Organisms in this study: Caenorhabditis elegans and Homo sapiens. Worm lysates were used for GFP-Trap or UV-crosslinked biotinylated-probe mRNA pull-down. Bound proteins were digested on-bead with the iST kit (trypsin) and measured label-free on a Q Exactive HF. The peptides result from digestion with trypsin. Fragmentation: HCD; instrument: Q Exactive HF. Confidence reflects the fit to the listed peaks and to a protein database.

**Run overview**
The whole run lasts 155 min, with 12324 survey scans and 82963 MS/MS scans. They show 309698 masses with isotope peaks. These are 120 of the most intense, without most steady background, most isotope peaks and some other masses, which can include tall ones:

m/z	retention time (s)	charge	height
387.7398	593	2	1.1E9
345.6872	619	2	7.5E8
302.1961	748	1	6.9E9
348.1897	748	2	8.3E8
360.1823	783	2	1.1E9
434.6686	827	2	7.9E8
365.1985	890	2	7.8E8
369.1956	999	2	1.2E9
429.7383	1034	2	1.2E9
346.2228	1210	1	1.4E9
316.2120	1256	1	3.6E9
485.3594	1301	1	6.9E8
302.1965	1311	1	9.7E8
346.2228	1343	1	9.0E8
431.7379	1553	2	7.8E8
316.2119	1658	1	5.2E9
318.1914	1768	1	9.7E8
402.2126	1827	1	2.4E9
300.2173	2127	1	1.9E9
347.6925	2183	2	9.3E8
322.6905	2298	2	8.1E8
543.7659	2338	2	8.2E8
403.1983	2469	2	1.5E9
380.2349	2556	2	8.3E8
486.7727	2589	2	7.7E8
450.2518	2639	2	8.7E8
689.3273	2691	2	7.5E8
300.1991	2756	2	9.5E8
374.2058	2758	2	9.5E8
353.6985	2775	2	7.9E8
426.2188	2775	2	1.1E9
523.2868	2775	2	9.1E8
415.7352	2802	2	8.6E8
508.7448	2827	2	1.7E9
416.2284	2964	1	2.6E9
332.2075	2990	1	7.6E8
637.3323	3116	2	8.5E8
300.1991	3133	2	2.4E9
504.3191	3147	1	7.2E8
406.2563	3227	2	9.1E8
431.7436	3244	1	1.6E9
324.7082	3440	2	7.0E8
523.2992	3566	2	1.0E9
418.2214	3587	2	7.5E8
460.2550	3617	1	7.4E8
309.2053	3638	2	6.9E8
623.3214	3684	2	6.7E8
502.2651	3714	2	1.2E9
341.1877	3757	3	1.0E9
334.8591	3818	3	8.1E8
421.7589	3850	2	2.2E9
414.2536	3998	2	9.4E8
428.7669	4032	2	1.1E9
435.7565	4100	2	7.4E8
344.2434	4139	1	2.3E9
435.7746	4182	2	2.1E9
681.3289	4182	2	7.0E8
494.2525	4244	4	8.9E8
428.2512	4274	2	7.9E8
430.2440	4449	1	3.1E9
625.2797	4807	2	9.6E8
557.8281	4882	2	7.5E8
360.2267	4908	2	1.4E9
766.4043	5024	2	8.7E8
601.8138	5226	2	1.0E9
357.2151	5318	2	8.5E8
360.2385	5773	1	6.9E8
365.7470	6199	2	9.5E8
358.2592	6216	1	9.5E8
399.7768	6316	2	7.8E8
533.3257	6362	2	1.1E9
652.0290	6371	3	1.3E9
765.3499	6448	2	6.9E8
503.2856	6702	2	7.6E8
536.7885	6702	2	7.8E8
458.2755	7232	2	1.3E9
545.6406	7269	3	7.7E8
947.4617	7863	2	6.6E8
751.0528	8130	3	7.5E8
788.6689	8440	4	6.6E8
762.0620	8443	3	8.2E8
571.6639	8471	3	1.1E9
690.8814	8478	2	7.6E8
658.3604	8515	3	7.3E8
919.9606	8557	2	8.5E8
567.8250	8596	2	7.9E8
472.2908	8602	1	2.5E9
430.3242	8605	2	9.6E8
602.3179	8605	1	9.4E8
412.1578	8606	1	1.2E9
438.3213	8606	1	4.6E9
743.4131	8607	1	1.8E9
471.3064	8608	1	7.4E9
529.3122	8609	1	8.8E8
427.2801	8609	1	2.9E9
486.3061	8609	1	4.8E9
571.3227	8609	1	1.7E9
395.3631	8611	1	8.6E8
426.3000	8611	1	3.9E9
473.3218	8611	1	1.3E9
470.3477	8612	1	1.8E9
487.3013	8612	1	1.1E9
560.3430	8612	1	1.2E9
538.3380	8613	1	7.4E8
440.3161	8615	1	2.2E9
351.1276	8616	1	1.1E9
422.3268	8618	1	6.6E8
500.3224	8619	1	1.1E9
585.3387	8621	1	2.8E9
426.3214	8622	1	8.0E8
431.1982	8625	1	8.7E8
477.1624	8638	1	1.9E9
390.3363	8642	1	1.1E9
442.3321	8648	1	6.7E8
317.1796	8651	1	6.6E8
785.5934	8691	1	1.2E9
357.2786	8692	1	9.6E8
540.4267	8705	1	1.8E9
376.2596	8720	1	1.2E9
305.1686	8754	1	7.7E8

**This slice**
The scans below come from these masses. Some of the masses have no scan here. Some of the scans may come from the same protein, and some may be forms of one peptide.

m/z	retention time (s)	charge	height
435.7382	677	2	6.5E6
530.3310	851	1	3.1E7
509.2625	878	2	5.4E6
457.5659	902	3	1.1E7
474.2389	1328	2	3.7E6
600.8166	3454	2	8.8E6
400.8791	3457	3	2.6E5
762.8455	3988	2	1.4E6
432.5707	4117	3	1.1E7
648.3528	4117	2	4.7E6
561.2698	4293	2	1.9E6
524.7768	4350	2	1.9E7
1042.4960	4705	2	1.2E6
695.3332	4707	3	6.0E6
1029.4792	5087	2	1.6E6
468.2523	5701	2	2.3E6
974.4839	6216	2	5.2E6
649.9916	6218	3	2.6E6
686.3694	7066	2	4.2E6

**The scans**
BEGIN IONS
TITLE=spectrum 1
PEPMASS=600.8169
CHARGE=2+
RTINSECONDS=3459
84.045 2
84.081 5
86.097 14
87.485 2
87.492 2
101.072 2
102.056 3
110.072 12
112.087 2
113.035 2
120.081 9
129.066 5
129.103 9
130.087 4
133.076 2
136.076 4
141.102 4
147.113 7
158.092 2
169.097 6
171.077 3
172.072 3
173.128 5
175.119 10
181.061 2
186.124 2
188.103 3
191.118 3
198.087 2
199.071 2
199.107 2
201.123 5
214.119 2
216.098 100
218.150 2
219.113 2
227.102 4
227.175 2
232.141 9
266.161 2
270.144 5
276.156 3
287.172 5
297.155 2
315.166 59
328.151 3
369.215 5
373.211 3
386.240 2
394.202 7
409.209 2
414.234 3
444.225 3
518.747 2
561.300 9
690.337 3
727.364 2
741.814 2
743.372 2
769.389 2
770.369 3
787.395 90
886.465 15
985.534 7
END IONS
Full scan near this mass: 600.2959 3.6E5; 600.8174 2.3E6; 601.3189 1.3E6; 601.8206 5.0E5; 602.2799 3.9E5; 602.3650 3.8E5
Assignments: y1+ +R at 175.119, y2+ +G at 232.141, y5+ +TVE at 561.300, y6+ +E at 690.337, y7+ +P at 787.395, y7++ at 394.202, y8+ +V at 886.465, y9+ +V at 985.534, b2+ +TN at 216.098, b3+ +V at 315.166, b4+ +V at 414.234, y1-NH3+ at 158.092, y7-H2O+ at 769.389, y7-NH3+ at 770.369, b2-H2O+ at 198.087, b2-NH3+ at 199.071, b3-H2O+ at 297.155, a2+ at 188.103, a3+ at 287.172, a4+ at 386.240, internal TV-CO at 173.128, internal NV-CO at 186.124, internal PE-CO at 199.107, internal TV at 201.123, internal NV at 214.119, internal PE at 227.102, internal PET at 328.151, imm. E-H2O at 84.045, imm. E at 102.056, imm. R-NH3 at 112.087
Likeliest peptide: TNVVPETVEGR 99%
From: Neuroglian (sax-7, Q53U87)

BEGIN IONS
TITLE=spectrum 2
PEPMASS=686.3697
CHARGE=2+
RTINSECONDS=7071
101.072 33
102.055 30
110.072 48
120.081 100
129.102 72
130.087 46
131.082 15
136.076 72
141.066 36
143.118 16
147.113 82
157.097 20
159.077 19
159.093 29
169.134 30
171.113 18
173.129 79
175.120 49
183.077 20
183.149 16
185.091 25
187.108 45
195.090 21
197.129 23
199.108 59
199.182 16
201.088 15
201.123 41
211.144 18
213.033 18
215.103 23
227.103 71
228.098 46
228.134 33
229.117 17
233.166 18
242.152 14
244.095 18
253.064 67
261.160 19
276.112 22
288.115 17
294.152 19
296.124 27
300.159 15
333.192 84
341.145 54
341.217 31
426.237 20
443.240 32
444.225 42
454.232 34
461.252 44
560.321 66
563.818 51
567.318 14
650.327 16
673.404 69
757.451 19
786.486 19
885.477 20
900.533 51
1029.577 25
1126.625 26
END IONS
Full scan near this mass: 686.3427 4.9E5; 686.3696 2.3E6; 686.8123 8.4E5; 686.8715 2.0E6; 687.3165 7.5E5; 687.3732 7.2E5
Assignments: y1+ +K at 147.113, y2+ +W at 333.192, y3+ +Q at 461.252, y4+ +V at 560.321, y5+ +I at 673.404, y6+ +I at 786.486, y7+ +N at 900.533, y8+ +E at 1029.577, y9+ +P at 1126.625, y9++ at 563.818, b2+ +GT at 159.077, y1-H2O+ at 129.102, y1-NH3+ at 130.087, y3-H2O+ at 443.240, y3-NH3+ at 444.225, b2-H2O+ at 141.066, b3-H2O+ at 228.098, a2+ at 131.082, internal PEN at 341.145, internal NII at 341.217, internal PENI at 454.232, internal PENII at 567.318, imm. Q at 101.072, imm. E at 102.055, imm. W at 159.093
Likeliest peptide: GTSPENIIVQWK 99%
From: Neuroglian (sax-7, Q53U87)

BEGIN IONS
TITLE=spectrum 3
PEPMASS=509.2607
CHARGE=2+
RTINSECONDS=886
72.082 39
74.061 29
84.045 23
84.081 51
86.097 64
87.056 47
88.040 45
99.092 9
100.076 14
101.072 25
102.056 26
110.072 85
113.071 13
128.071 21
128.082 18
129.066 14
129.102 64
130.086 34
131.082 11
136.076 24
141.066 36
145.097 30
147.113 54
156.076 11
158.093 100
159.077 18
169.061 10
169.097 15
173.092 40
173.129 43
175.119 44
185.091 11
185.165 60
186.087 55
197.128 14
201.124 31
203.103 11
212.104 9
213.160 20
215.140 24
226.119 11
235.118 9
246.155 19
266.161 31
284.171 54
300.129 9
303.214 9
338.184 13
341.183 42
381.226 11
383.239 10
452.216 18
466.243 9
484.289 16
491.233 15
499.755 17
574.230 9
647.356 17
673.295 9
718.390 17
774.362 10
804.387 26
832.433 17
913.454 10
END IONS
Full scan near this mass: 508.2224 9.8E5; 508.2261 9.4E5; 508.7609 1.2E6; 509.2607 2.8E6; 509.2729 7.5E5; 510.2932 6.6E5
Assignments: y1+ +K at 147.113, y2+ +H at 284.171, y3+ +V at 383.239, y4+ +T at 484.289, y5+ +Y at 647.356, y6+ +A at 718.390, y7+ +N at 832.433, b2+ +NA at 186.087, b3+ +N at 300.129, y1-H2O+ at 129.102, y1-NH3+ at 130.086, y2-H2O+ at 266.161, b2-NH3+ at 169.061, a1+ at 87.056, a2+ at 158.093, internal TVH at 338.184, imm. V at 72.082, imm. T at 74.061, imm. K-NH3 at 84.081, imm. H at 110.072, imm. Y at 136.076
Likeliest peptide: NANAYTVHK 99%
From: rRNA biogenesis protein RRP5 (let-716, Q18038)

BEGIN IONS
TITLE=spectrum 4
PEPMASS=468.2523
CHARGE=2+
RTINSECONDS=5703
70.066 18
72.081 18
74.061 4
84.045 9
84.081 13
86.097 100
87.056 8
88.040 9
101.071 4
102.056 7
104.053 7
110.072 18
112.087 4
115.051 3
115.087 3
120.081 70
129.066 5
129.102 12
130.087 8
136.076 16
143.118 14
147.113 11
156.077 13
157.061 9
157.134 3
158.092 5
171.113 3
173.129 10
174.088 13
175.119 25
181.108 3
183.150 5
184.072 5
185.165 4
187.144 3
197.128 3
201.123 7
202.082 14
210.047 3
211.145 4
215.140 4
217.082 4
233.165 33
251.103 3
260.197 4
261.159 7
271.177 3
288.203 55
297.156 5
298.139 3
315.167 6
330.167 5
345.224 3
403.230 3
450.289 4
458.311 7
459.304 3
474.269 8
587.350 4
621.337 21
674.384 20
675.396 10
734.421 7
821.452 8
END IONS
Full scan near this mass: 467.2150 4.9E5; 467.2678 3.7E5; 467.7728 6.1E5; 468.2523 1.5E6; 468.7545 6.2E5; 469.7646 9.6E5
Assignments: y1+ +R at 175.119, y2+ +I at 288.203, y3+ +D at 403.230, y4+ +A at 474.269, y5+ +F at 621.337, y6+ +L at 734.421, y7+ +S at 821.452, b2+ +NS at 202.082, b3+ +L at 315.167, y1-NH3+ at 158.092, y2-NH3+ at 271.177, b2-H2O+ at 184.072, b3-H2O+ at 297.156, b3-NH3+ at 298.139, a1+ at 87.056, a2+ at 174.088, internal SL-CO at 173.129, internal SL at 201.123, internal LF-CO at 233.165, internal LF at 261.159, imm. L/I at 86.097, imm. D at 88.040, imm. R-NH3 at 112.087, imm. F at 120.081
Likeliest peptide: NSLFADIR 99%
From: rRNA biogenesis protein RRP5 (let-716, Q18038)

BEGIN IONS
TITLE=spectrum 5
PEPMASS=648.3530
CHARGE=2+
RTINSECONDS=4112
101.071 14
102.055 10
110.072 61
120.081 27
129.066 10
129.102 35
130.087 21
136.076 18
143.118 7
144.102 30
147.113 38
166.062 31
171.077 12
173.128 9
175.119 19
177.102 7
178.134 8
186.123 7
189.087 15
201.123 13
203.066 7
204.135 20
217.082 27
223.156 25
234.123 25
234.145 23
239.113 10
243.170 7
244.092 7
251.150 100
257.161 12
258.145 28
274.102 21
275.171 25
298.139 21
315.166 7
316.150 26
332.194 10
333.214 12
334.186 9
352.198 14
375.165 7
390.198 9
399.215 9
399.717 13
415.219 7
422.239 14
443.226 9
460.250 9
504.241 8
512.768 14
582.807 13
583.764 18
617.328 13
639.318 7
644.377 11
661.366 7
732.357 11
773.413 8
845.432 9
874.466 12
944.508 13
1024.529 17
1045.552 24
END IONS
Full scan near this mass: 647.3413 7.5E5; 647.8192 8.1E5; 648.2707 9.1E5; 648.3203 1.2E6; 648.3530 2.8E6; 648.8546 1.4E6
Assignments: y1+ +K at 147.113, y2+ +Q at 275.171, y3+ +D at 390.198, y4+ +N at 504.241, y5+ +L at 617.328, y6+ +D at 732.357, y7+ +I at 845.432, y8+ +V at 944.508, y9+ +T at 1045.552, b2+ +LH at 251.150, b3+ +T at 352.198, y1-H2O+ at 129.102, y1-NH3+ at 130.087, y2-H2O+ at 257.161, y2-NH3+ at 258.145, y10-H2O++ at 582.807, b3-H2O+ at 334.186, b6-H2O+ at 661.366, a2+ at 223.156, imm. Q at 101.071, imm. H at 110.072
Likeliest peptide: LHTVIDLNDQK 99%
From: rRNA biogenesis protein RRP5 (let-716, Q18038)
Further peaks fit a co-eluting peptide: TDGFTEAIQQGK/2 at m/z 647.82, with y2+ at 204.135, b2+ at 217.082, b3+ at 274.102, y3+ at 332.194, y4+ at 460.250, y6+ at 644.377, y7+ at 773.413, y8+ at 874.466

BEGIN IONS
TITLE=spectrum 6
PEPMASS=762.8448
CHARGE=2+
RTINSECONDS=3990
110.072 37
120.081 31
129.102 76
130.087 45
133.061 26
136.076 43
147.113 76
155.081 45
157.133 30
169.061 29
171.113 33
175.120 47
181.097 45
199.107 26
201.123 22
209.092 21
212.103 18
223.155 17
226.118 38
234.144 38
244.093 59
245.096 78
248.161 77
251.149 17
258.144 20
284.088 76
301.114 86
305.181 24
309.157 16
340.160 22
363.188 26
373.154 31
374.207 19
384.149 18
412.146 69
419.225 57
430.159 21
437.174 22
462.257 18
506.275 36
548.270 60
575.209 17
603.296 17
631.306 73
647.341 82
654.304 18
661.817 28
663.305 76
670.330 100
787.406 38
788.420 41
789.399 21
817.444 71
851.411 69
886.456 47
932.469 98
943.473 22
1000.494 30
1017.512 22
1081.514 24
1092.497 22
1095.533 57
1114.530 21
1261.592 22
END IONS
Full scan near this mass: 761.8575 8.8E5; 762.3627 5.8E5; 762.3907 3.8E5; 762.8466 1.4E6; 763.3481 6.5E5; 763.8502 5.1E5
Assignments: y1+ +K at 147.113, y2+ +S at 234.144, y3+ +A at 305.181, y4+ +N at 419.225, y5+ +E at 548.270, y6+ +V at 647.341, y8+ +GI at 817.444, y9+ +D at 932.469, y10+ +Y at 1095.533, b4+ at 430.159, y1-H2O+ at 129.102, y1-NH3+ at 130.087, y11-H2O++ at 603.296, b2-H2O+ at 169.061, b3-H2O+ at 284.088, b4-H2O+ at 412.146, b5-H2O+ at 575.209, internal GDQ at 301.114, imm. Y at 136.076
Likeliest peptide: EGDQYDGIVENASK 99%
From: rRNA biogenesis protein RRP5 (let-716, Q18038)
Further peaks fit a co-eluting peptide: AIPGANGGPPTEVDTK/2 at m/z 762.39, with y2+ at 248.161, y3+ at 363.188, y4+ at 462.257, y7+ at 789.399, y8+ at 886.456, y9+ at 943.473, y10+ at 1000.494

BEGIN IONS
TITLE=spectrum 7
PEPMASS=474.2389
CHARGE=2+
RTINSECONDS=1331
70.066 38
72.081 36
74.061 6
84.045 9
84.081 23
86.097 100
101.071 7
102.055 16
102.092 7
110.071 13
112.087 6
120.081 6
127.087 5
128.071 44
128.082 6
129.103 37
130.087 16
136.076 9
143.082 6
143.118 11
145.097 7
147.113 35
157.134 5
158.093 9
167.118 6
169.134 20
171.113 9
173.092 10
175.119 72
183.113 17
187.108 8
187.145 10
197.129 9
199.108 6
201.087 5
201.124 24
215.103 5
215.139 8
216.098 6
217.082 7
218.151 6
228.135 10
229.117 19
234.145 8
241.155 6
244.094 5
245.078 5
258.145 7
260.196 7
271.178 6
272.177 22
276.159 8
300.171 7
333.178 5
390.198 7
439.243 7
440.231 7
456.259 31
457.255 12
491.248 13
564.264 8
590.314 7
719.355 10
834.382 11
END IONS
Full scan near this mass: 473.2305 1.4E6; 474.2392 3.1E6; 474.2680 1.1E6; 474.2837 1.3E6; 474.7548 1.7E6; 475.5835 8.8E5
Assignments: y1+ +K at 147.113, y3+ +NE at 390.198, y4+ +T at 491.248, y5+ +V at 590.314, y6+ +E at 719.355, y7+ +D at 834.382, b2+ +LD at 229.117, y1-H2O+ at 129.103, y1-NH3+ at 130.087, y2-H2O+ at 258.145, a2+ at 201.124, imm. V at 72.081, imm. T at 74.061, imm. E-H2O at 84.045, imm. K-NH3 at 84.081, imm. L/I at 86.097, imm. E at 102.055
Likeliest peptide: LDEVTNEK 99%
From: rRNA biogenesis protein RRP5 (let-716, Q18038)

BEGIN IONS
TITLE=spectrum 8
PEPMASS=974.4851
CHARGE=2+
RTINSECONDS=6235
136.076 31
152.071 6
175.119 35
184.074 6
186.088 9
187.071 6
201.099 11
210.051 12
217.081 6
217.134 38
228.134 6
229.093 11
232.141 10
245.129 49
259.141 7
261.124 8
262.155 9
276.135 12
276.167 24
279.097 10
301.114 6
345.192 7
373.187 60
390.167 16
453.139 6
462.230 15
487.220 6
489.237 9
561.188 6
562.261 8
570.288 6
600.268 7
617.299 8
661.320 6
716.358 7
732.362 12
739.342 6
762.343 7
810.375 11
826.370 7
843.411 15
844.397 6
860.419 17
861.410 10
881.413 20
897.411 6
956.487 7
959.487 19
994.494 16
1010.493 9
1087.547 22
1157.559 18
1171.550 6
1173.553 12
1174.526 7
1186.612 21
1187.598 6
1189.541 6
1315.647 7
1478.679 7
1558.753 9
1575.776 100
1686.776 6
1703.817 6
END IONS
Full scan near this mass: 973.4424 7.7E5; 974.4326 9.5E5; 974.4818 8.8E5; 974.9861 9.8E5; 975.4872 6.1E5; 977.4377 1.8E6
Assignments: y1+ +R at 175.119, y2+ +G at 232.141, y5+ +NSE at 562.261, y6+ +V at 661.320, y7+ +A at 732.362, y8+ +Q at 860.419, y9+ +V at 959.487, y10+ +Q at 1087.547, y11+ +V at 1186.612, y12+ +E at 1315.647, y14+ +PY at 1575.776, y15+ +Q at 1703.817, b2+ +PF at 245.129, b3+ +Q at 373.187, b6+ +PYE at 762.343, b7+ +V at 861.410, y14-NH3+ at 1558.753, y15-NH3+ at 1686.776, b7-H2O+ at 843.411, b7-NH3+ at 844.397, a2+ at 217.134, a3+ at 345.192, internal EG at 187.071, internal SE at 217.081, internal VQ at 228.134, internal PY at 261.124, internal FQ at 276.135, internal PYE at 390.167, internal PYEVQV at 716.358, imm. Y at 136.076
Likeliest peptide: PFQPYEVQVQAVNSEGR 99%
From: Neuroglian (sax-7, Q53U87)

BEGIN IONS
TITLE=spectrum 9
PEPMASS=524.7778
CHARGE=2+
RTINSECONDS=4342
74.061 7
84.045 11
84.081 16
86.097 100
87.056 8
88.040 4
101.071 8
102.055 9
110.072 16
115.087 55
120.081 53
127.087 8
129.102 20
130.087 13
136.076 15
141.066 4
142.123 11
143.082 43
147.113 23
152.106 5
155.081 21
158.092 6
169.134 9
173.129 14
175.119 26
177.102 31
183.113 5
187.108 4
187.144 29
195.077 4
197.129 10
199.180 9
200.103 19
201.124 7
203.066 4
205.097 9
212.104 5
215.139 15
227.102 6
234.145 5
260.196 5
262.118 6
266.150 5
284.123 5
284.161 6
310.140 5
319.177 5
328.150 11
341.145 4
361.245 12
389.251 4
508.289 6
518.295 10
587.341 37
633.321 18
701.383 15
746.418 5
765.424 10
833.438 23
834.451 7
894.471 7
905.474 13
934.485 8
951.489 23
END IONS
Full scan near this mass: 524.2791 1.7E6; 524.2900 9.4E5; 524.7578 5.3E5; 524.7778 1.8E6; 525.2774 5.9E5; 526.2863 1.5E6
Assignments: y1+ +K at 147.113, y2+ +L at 260.196, y3+ +T at 361.245, y5+ +PE at 587.341, y6+ +N at 701.383, y8+ +GF at 905.474, b2+ +AA at 143.082, b3+ +G at 200.103, y1-H2O+ at 129.102, y1-NH3+ at 130.087, a2+ at 115.087, internal GF-CO at 177.102, internal TL-CO at 187.144, internal TL-H2O at 197.129, internal GF at 205.097, internal NP at 212.104, internal TL at 215.139, internal PE at 227.102, internal FN at 262.118, internal PET-H2O at 310.140, internal PET at 328.150, internal NPE at 341.145, imm. T at 74.061, imm. E-H2O at 84.045, imm. K-NH3 at 84.081, imm. L/I at 86.097, imm. N at 87.056, imm. E at 102.055, imm. F at 120.081
Likeliest peptide: AAGFNPETLK as its M+1 isotope 90%
From: Selenoprotein F (CELE_Y76B12C.3, Q9N4C6)

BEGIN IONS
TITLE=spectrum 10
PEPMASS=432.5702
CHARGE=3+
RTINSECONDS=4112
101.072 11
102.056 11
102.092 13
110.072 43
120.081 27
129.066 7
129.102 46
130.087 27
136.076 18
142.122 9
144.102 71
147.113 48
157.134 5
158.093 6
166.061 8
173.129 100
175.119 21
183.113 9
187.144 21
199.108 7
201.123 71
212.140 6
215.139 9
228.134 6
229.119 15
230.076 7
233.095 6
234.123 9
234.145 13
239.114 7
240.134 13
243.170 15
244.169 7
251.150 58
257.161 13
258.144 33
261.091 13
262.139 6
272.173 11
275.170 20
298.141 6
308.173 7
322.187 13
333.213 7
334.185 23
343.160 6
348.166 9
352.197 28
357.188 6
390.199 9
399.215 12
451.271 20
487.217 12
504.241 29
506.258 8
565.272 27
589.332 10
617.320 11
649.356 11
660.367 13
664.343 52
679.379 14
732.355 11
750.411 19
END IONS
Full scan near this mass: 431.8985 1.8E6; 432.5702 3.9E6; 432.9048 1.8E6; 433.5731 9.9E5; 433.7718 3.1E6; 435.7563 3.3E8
The same neutral mass as scan 5, in a different charge state and at about the same time. Recurring here: scan 5's b2+, b3+, y1+, y2+, y3+, y4+, y5+ and y6+.
Assignments: y1+ +K at 147.113, y2+ +Q at 275.170, y3+ +D at 390.199, y4+ +N at 504.241, y5+ +L at 617.320, y6+ +D at 732.355, b2+ +LH at 251.150, b3+ +T at 352.197, b4+ +V at 451.271, b6+ +ID at 679.379, y1-H2O+ at 129.102, y1-NH3+ at 130.087, y2-H2O+ at 257.161, y2-NH3+ at 258.144, y4-NH3+ at 487.217, b3-H2O+ at 334.185, internal DLN at 343.160, imm. Q at 101.072, imm. H at 110.072
Likeliest peptide: LHTVIDLNDQK 99%
From: rRNA biogenesis protein RRP5 (let-716, Q18038)

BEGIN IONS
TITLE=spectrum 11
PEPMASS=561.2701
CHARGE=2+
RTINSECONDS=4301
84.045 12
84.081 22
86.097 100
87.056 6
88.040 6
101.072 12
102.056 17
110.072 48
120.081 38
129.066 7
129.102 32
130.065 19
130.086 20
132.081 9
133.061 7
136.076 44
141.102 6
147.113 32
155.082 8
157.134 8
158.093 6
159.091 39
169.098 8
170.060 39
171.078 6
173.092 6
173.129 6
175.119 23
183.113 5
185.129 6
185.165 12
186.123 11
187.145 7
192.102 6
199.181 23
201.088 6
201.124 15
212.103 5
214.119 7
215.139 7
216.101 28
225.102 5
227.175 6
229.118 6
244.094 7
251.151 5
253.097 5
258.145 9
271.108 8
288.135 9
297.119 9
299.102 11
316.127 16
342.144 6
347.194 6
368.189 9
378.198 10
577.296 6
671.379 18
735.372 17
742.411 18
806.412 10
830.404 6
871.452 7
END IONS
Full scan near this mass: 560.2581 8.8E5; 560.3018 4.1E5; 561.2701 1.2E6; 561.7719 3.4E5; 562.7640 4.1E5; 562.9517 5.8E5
Assignments: y1+ +K at 147.113, y4+ +SGS at 378.198, y7+ +PM(+15.99)I at 735.372, y7++ at 368.189, y8+ +A at 806.412, b2+ +WE at 316.127, y1-H2O+ at 129.102, y1-NH3+ at 130.086, y8-CH4SO+ at 742.411, y9-CH4SO+ at 871.452, a2+ at 288.135, internal ISG at 258.145, imm. E-H2O at 84.045, imm. K-NH3 at 84.081, imm. L/I at 86.097, imm. E at 102.056, imm. W at 159.091
Likeliest peptide: WEAPM(+15.99)ISGSK 90%
From: Neuroglian (sax-7, Q53U87)

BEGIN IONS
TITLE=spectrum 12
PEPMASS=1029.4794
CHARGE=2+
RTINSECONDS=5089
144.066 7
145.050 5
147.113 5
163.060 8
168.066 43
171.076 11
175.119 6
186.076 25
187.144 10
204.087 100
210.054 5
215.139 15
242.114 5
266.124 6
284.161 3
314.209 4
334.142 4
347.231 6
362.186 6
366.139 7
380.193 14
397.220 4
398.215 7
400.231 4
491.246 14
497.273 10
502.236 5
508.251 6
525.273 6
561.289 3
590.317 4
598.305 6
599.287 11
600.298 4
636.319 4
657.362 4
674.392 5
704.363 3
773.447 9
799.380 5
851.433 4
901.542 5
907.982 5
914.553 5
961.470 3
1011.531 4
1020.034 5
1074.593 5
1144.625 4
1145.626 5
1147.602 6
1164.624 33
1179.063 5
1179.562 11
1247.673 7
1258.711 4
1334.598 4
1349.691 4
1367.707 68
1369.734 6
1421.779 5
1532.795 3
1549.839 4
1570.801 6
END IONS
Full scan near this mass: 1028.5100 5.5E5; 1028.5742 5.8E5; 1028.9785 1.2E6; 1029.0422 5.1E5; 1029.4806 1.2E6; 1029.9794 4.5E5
Assignments: y1+ +K at 147.113, y4+ +TQD at 491.246, y5+ +V at 590.317, y6+ +N at 704.363, y7+ +F at 851.433, b2+ +TL at 215.139, b3+ +V at 314.209, b6+ +FNV at 674.392, b6-NH3+ at 657.362, a2+ at 187.144, oxonium HexNAc fragment at 144.066, oxonium HexNAc-2H2O at 168.066, oxonium HexNAc-H2O at 186.076, oxonium HexNAc at 204.087, oxonium HexHexNAc at 366.139, Y0+ at 1164.624, Y1+ at 1367.707, Y2+ at 1570.801
Likeliest peptide: TLVFN(+892.32)VTQDK as its M+1 isotope 90%
From: Neuroglian (sax-7, Q53U87)

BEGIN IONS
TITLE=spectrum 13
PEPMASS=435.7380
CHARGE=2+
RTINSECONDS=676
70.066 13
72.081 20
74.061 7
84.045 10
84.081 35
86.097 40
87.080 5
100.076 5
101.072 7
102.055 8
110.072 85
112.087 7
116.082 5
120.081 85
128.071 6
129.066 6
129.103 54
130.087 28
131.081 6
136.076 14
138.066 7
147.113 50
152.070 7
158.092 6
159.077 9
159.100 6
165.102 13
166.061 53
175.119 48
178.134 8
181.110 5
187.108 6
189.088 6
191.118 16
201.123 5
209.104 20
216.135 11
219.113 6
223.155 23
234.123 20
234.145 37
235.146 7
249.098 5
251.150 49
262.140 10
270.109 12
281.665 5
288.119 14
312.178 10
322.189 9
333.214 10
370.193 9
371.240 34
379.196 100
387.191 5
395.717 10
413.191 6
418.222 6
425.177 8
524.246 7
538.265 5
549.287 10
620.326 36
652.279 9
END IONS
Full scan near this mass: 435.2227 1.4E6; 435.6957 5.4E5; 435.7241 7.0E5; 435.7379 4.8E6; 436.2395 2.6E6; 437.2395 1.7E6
Assignments: y1+ +K at 147.113, y2+ +S at 234.145, y3+ +V at 333.214, y5+ +SE at 549.287, y6+ +A at 620.326, y7++ +H at 379.196, b2+ +IH at 251.150, b3+ +A at 322.189, b5+ +SE at 538.265, y1-H2O+ at 129.103, y1-NH3+ at 130.087, y2-H2O+ at 216.135, y7-H2O++ at 370.193, a2+ at 223.155, internal AS-CO at 131.081, internal AS at 159.077, internal HA-CO at 181.110, internal VS at 187.108, internal HA at 209.104, internal ASE-H2O at 270.109, internal ASE at 288.119, internal ASEV at 387.191, internal HASE at 425.177, imm. V at 72.081, imm. E-H2O at 84.045, imm. K-NH3 at 84.081, imm. L/I at 86.097, imm. E at 102.055, imm. H at 110.072
Likeliest peptide: IHASEVSK 99%
From: rRNA biogenesis protein RRP5 (let-716, Q18038)

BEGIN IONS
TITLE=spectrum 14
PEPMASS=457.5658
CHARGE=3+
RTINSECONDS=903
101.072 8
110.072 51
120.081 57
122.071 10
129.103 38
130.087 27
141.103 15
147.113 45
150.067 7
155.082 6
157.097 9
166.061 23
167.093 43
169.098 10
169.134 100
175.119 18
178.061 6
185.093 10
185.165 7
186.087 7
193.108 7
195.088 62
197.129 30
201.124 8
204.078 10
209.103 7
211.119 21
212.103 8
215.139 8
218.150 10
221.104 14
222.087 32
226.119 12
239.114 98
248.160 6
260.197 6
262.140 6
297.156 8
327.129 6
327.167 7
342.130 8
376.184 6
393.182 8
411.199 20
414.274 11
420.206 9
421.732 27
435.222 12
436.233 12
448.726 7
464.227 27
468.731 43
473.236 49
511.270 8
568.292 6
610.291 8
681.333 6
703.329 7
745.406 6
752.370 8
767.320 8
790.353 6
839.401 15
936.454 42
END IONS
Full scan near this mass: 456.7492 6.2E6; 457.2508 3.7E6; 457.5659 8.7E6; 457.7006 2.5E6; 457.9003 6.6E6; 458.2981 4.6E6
Assignments: y1+ +K at 147.113, y2+ +D at 262.140, y3+ +N at 376.184, y4+ +P at 473.236, y5+ +H at 610.291, y6+ +A at 681.333, y7+ +A at 752.370, y8+ +S at 839.401, y8++ at 420.206, y9+ +P at 936.454, y9++ at 468.731, b2+ +TH at 239.114, y1-H2O+ at 129.103, y1-NH3+ at 130.087, y8-H2O++ at 411.199, b2-H2O+ at 221.104, a2+ at 211.119, internal PND at 327.129, internal PSAA at 327.167, internal PSAAH at 464.227, imm. H at 110.072
Likeliest peptide: THPVPSAAHPNDK 99%
From: Neuroglian (sax-7, Q53U87)

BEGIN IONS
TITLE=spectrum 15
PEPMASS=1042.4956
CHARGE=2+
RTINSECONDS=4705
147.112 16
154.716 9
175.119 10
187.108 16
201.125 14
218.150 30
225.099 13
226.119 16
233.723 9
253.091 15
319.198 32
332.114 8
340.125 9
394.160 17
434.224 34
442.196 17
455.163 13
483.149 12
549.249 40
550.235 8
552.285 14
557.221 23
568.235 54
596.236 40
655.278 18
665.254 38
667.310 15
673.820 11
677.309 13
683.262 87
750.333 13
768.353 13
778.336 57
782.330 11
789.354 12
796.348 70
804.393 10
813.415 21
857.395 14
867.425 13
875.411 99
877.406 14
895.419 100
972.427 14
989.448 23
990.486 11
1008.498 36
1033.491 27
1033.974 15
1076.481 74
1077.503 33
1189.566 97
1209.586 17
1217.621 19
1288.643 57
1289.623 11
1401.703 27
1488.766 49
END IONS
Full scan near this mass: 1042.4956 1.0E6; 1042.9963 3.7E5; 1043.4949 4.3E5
Assignments: y1+ +K at 147.112, y2+ +A at 218.150, y3+ +T at 319.198, y4+ +D at 434.224, y5+ +D at 549.249, y6+ +Q at 677.309, y8+ +PT at 875.411, y9+ +N at 989.448, y10+ +S at 1076.481, y11+ +I at 1189.566, y12+ +V at 1288.643, y13+ +L at 1401.703, y14+ +S at 1488.766, y15++ +H at 813.415, b5+ at 596.236, b6+ +S at 683.262, b7+ +L at 796.348, b8+ +V at 895.419, b9+ +I at 1008.498, b11+ +SN at 1209.586, y8-H2O+ at 857.395, y9-NH3+ at 972.427, y15-H2O++ at 804.393, b6-H2O+ at 665.254, b7-H2O+ at 778.336, b8-H2O+ at 877.406, b9-H2O+ at 990.486, b10-H2O+ at 1077.503, b12-NH3+ at 1289.623, a2+ at 201.125, a5+ at 568.235, a7+ at 768.353, a8+ at 867.425, precursor-H2O++ at 1033.491, precursor-NH3++ at 1033.974, internal HS at 225.099, internal DH at 253.091, internal DHS at 340.125, internal PTQD at 442.196, internal DDDH at 483.149, internal PTQDD at 557.221
Likeliest peptide: IDDDHSLVISNPTQDDTAK 99%
From: Neuroglian (sax-7, Q53U87)

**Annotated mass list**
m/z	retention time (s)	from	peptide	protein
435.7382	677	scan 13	IHASEVSK	let-716
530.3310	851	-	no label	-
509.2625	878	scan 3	NANAYTVHK	let-716
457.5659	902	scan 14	THPVPSAAHPNDK	sax-7
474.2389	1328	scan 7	LDEVTNEK	let-716
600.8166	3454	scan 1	TNVVPETVEGR	sax-7
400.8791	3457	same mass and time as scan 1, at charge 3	TNVVPETVEGR	sax-7
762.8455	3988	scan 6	EGDQYDGIVENASK	let-716
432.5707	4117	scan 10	LHTVIDLNDQK	let-716
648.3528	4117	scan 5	LHTVIDLNDQK	let-716
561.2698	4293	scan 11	WEAPM(+15.99)ISGSK	sax-7
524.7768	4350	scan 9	AAGFNPETLK as its M+1 isotope	Selenoprotein F (Q9N4C6)
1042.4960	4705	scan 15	IDDDHSLVISNPTQDDTAK	sax-7
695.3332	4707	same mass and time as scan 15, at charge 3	IDDDHSLVISNPTQDDTAK	sax-7
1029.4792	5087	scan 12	TLVFN(+892.32)VTQDK as its M+1 isotope	sax-7
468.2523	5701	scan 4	NSLFADIR	let-716
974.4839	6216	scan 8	PFQPYEVQVQAVNSEGR	sax-7
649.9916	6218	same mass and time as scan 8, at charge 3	PFQPYEVQVQAVNSEGR	sax-7
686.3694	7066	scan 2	GTSPENIIVQWK	sax-7

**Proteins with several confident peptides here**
- Scans 1, 2, 8, 11, 12, 14 and 15: 7 peptides of Neuroglian (sax-7, Q53U87). These scans cover residues 311-320, 479-488, 593-611, 689-701, 763-774 and 829-856 of its 1331 residues.
- Scans 3, 4, 5, 6, 7, 10 and 13: 6 peptides of rRNA biogenesis protein RRP5 (let-716, Q18038). These scans cover residues 4-11, 99-106, 932-942, 1019-1026, 1289-1302 and 1554-1562 of its 1743 residues.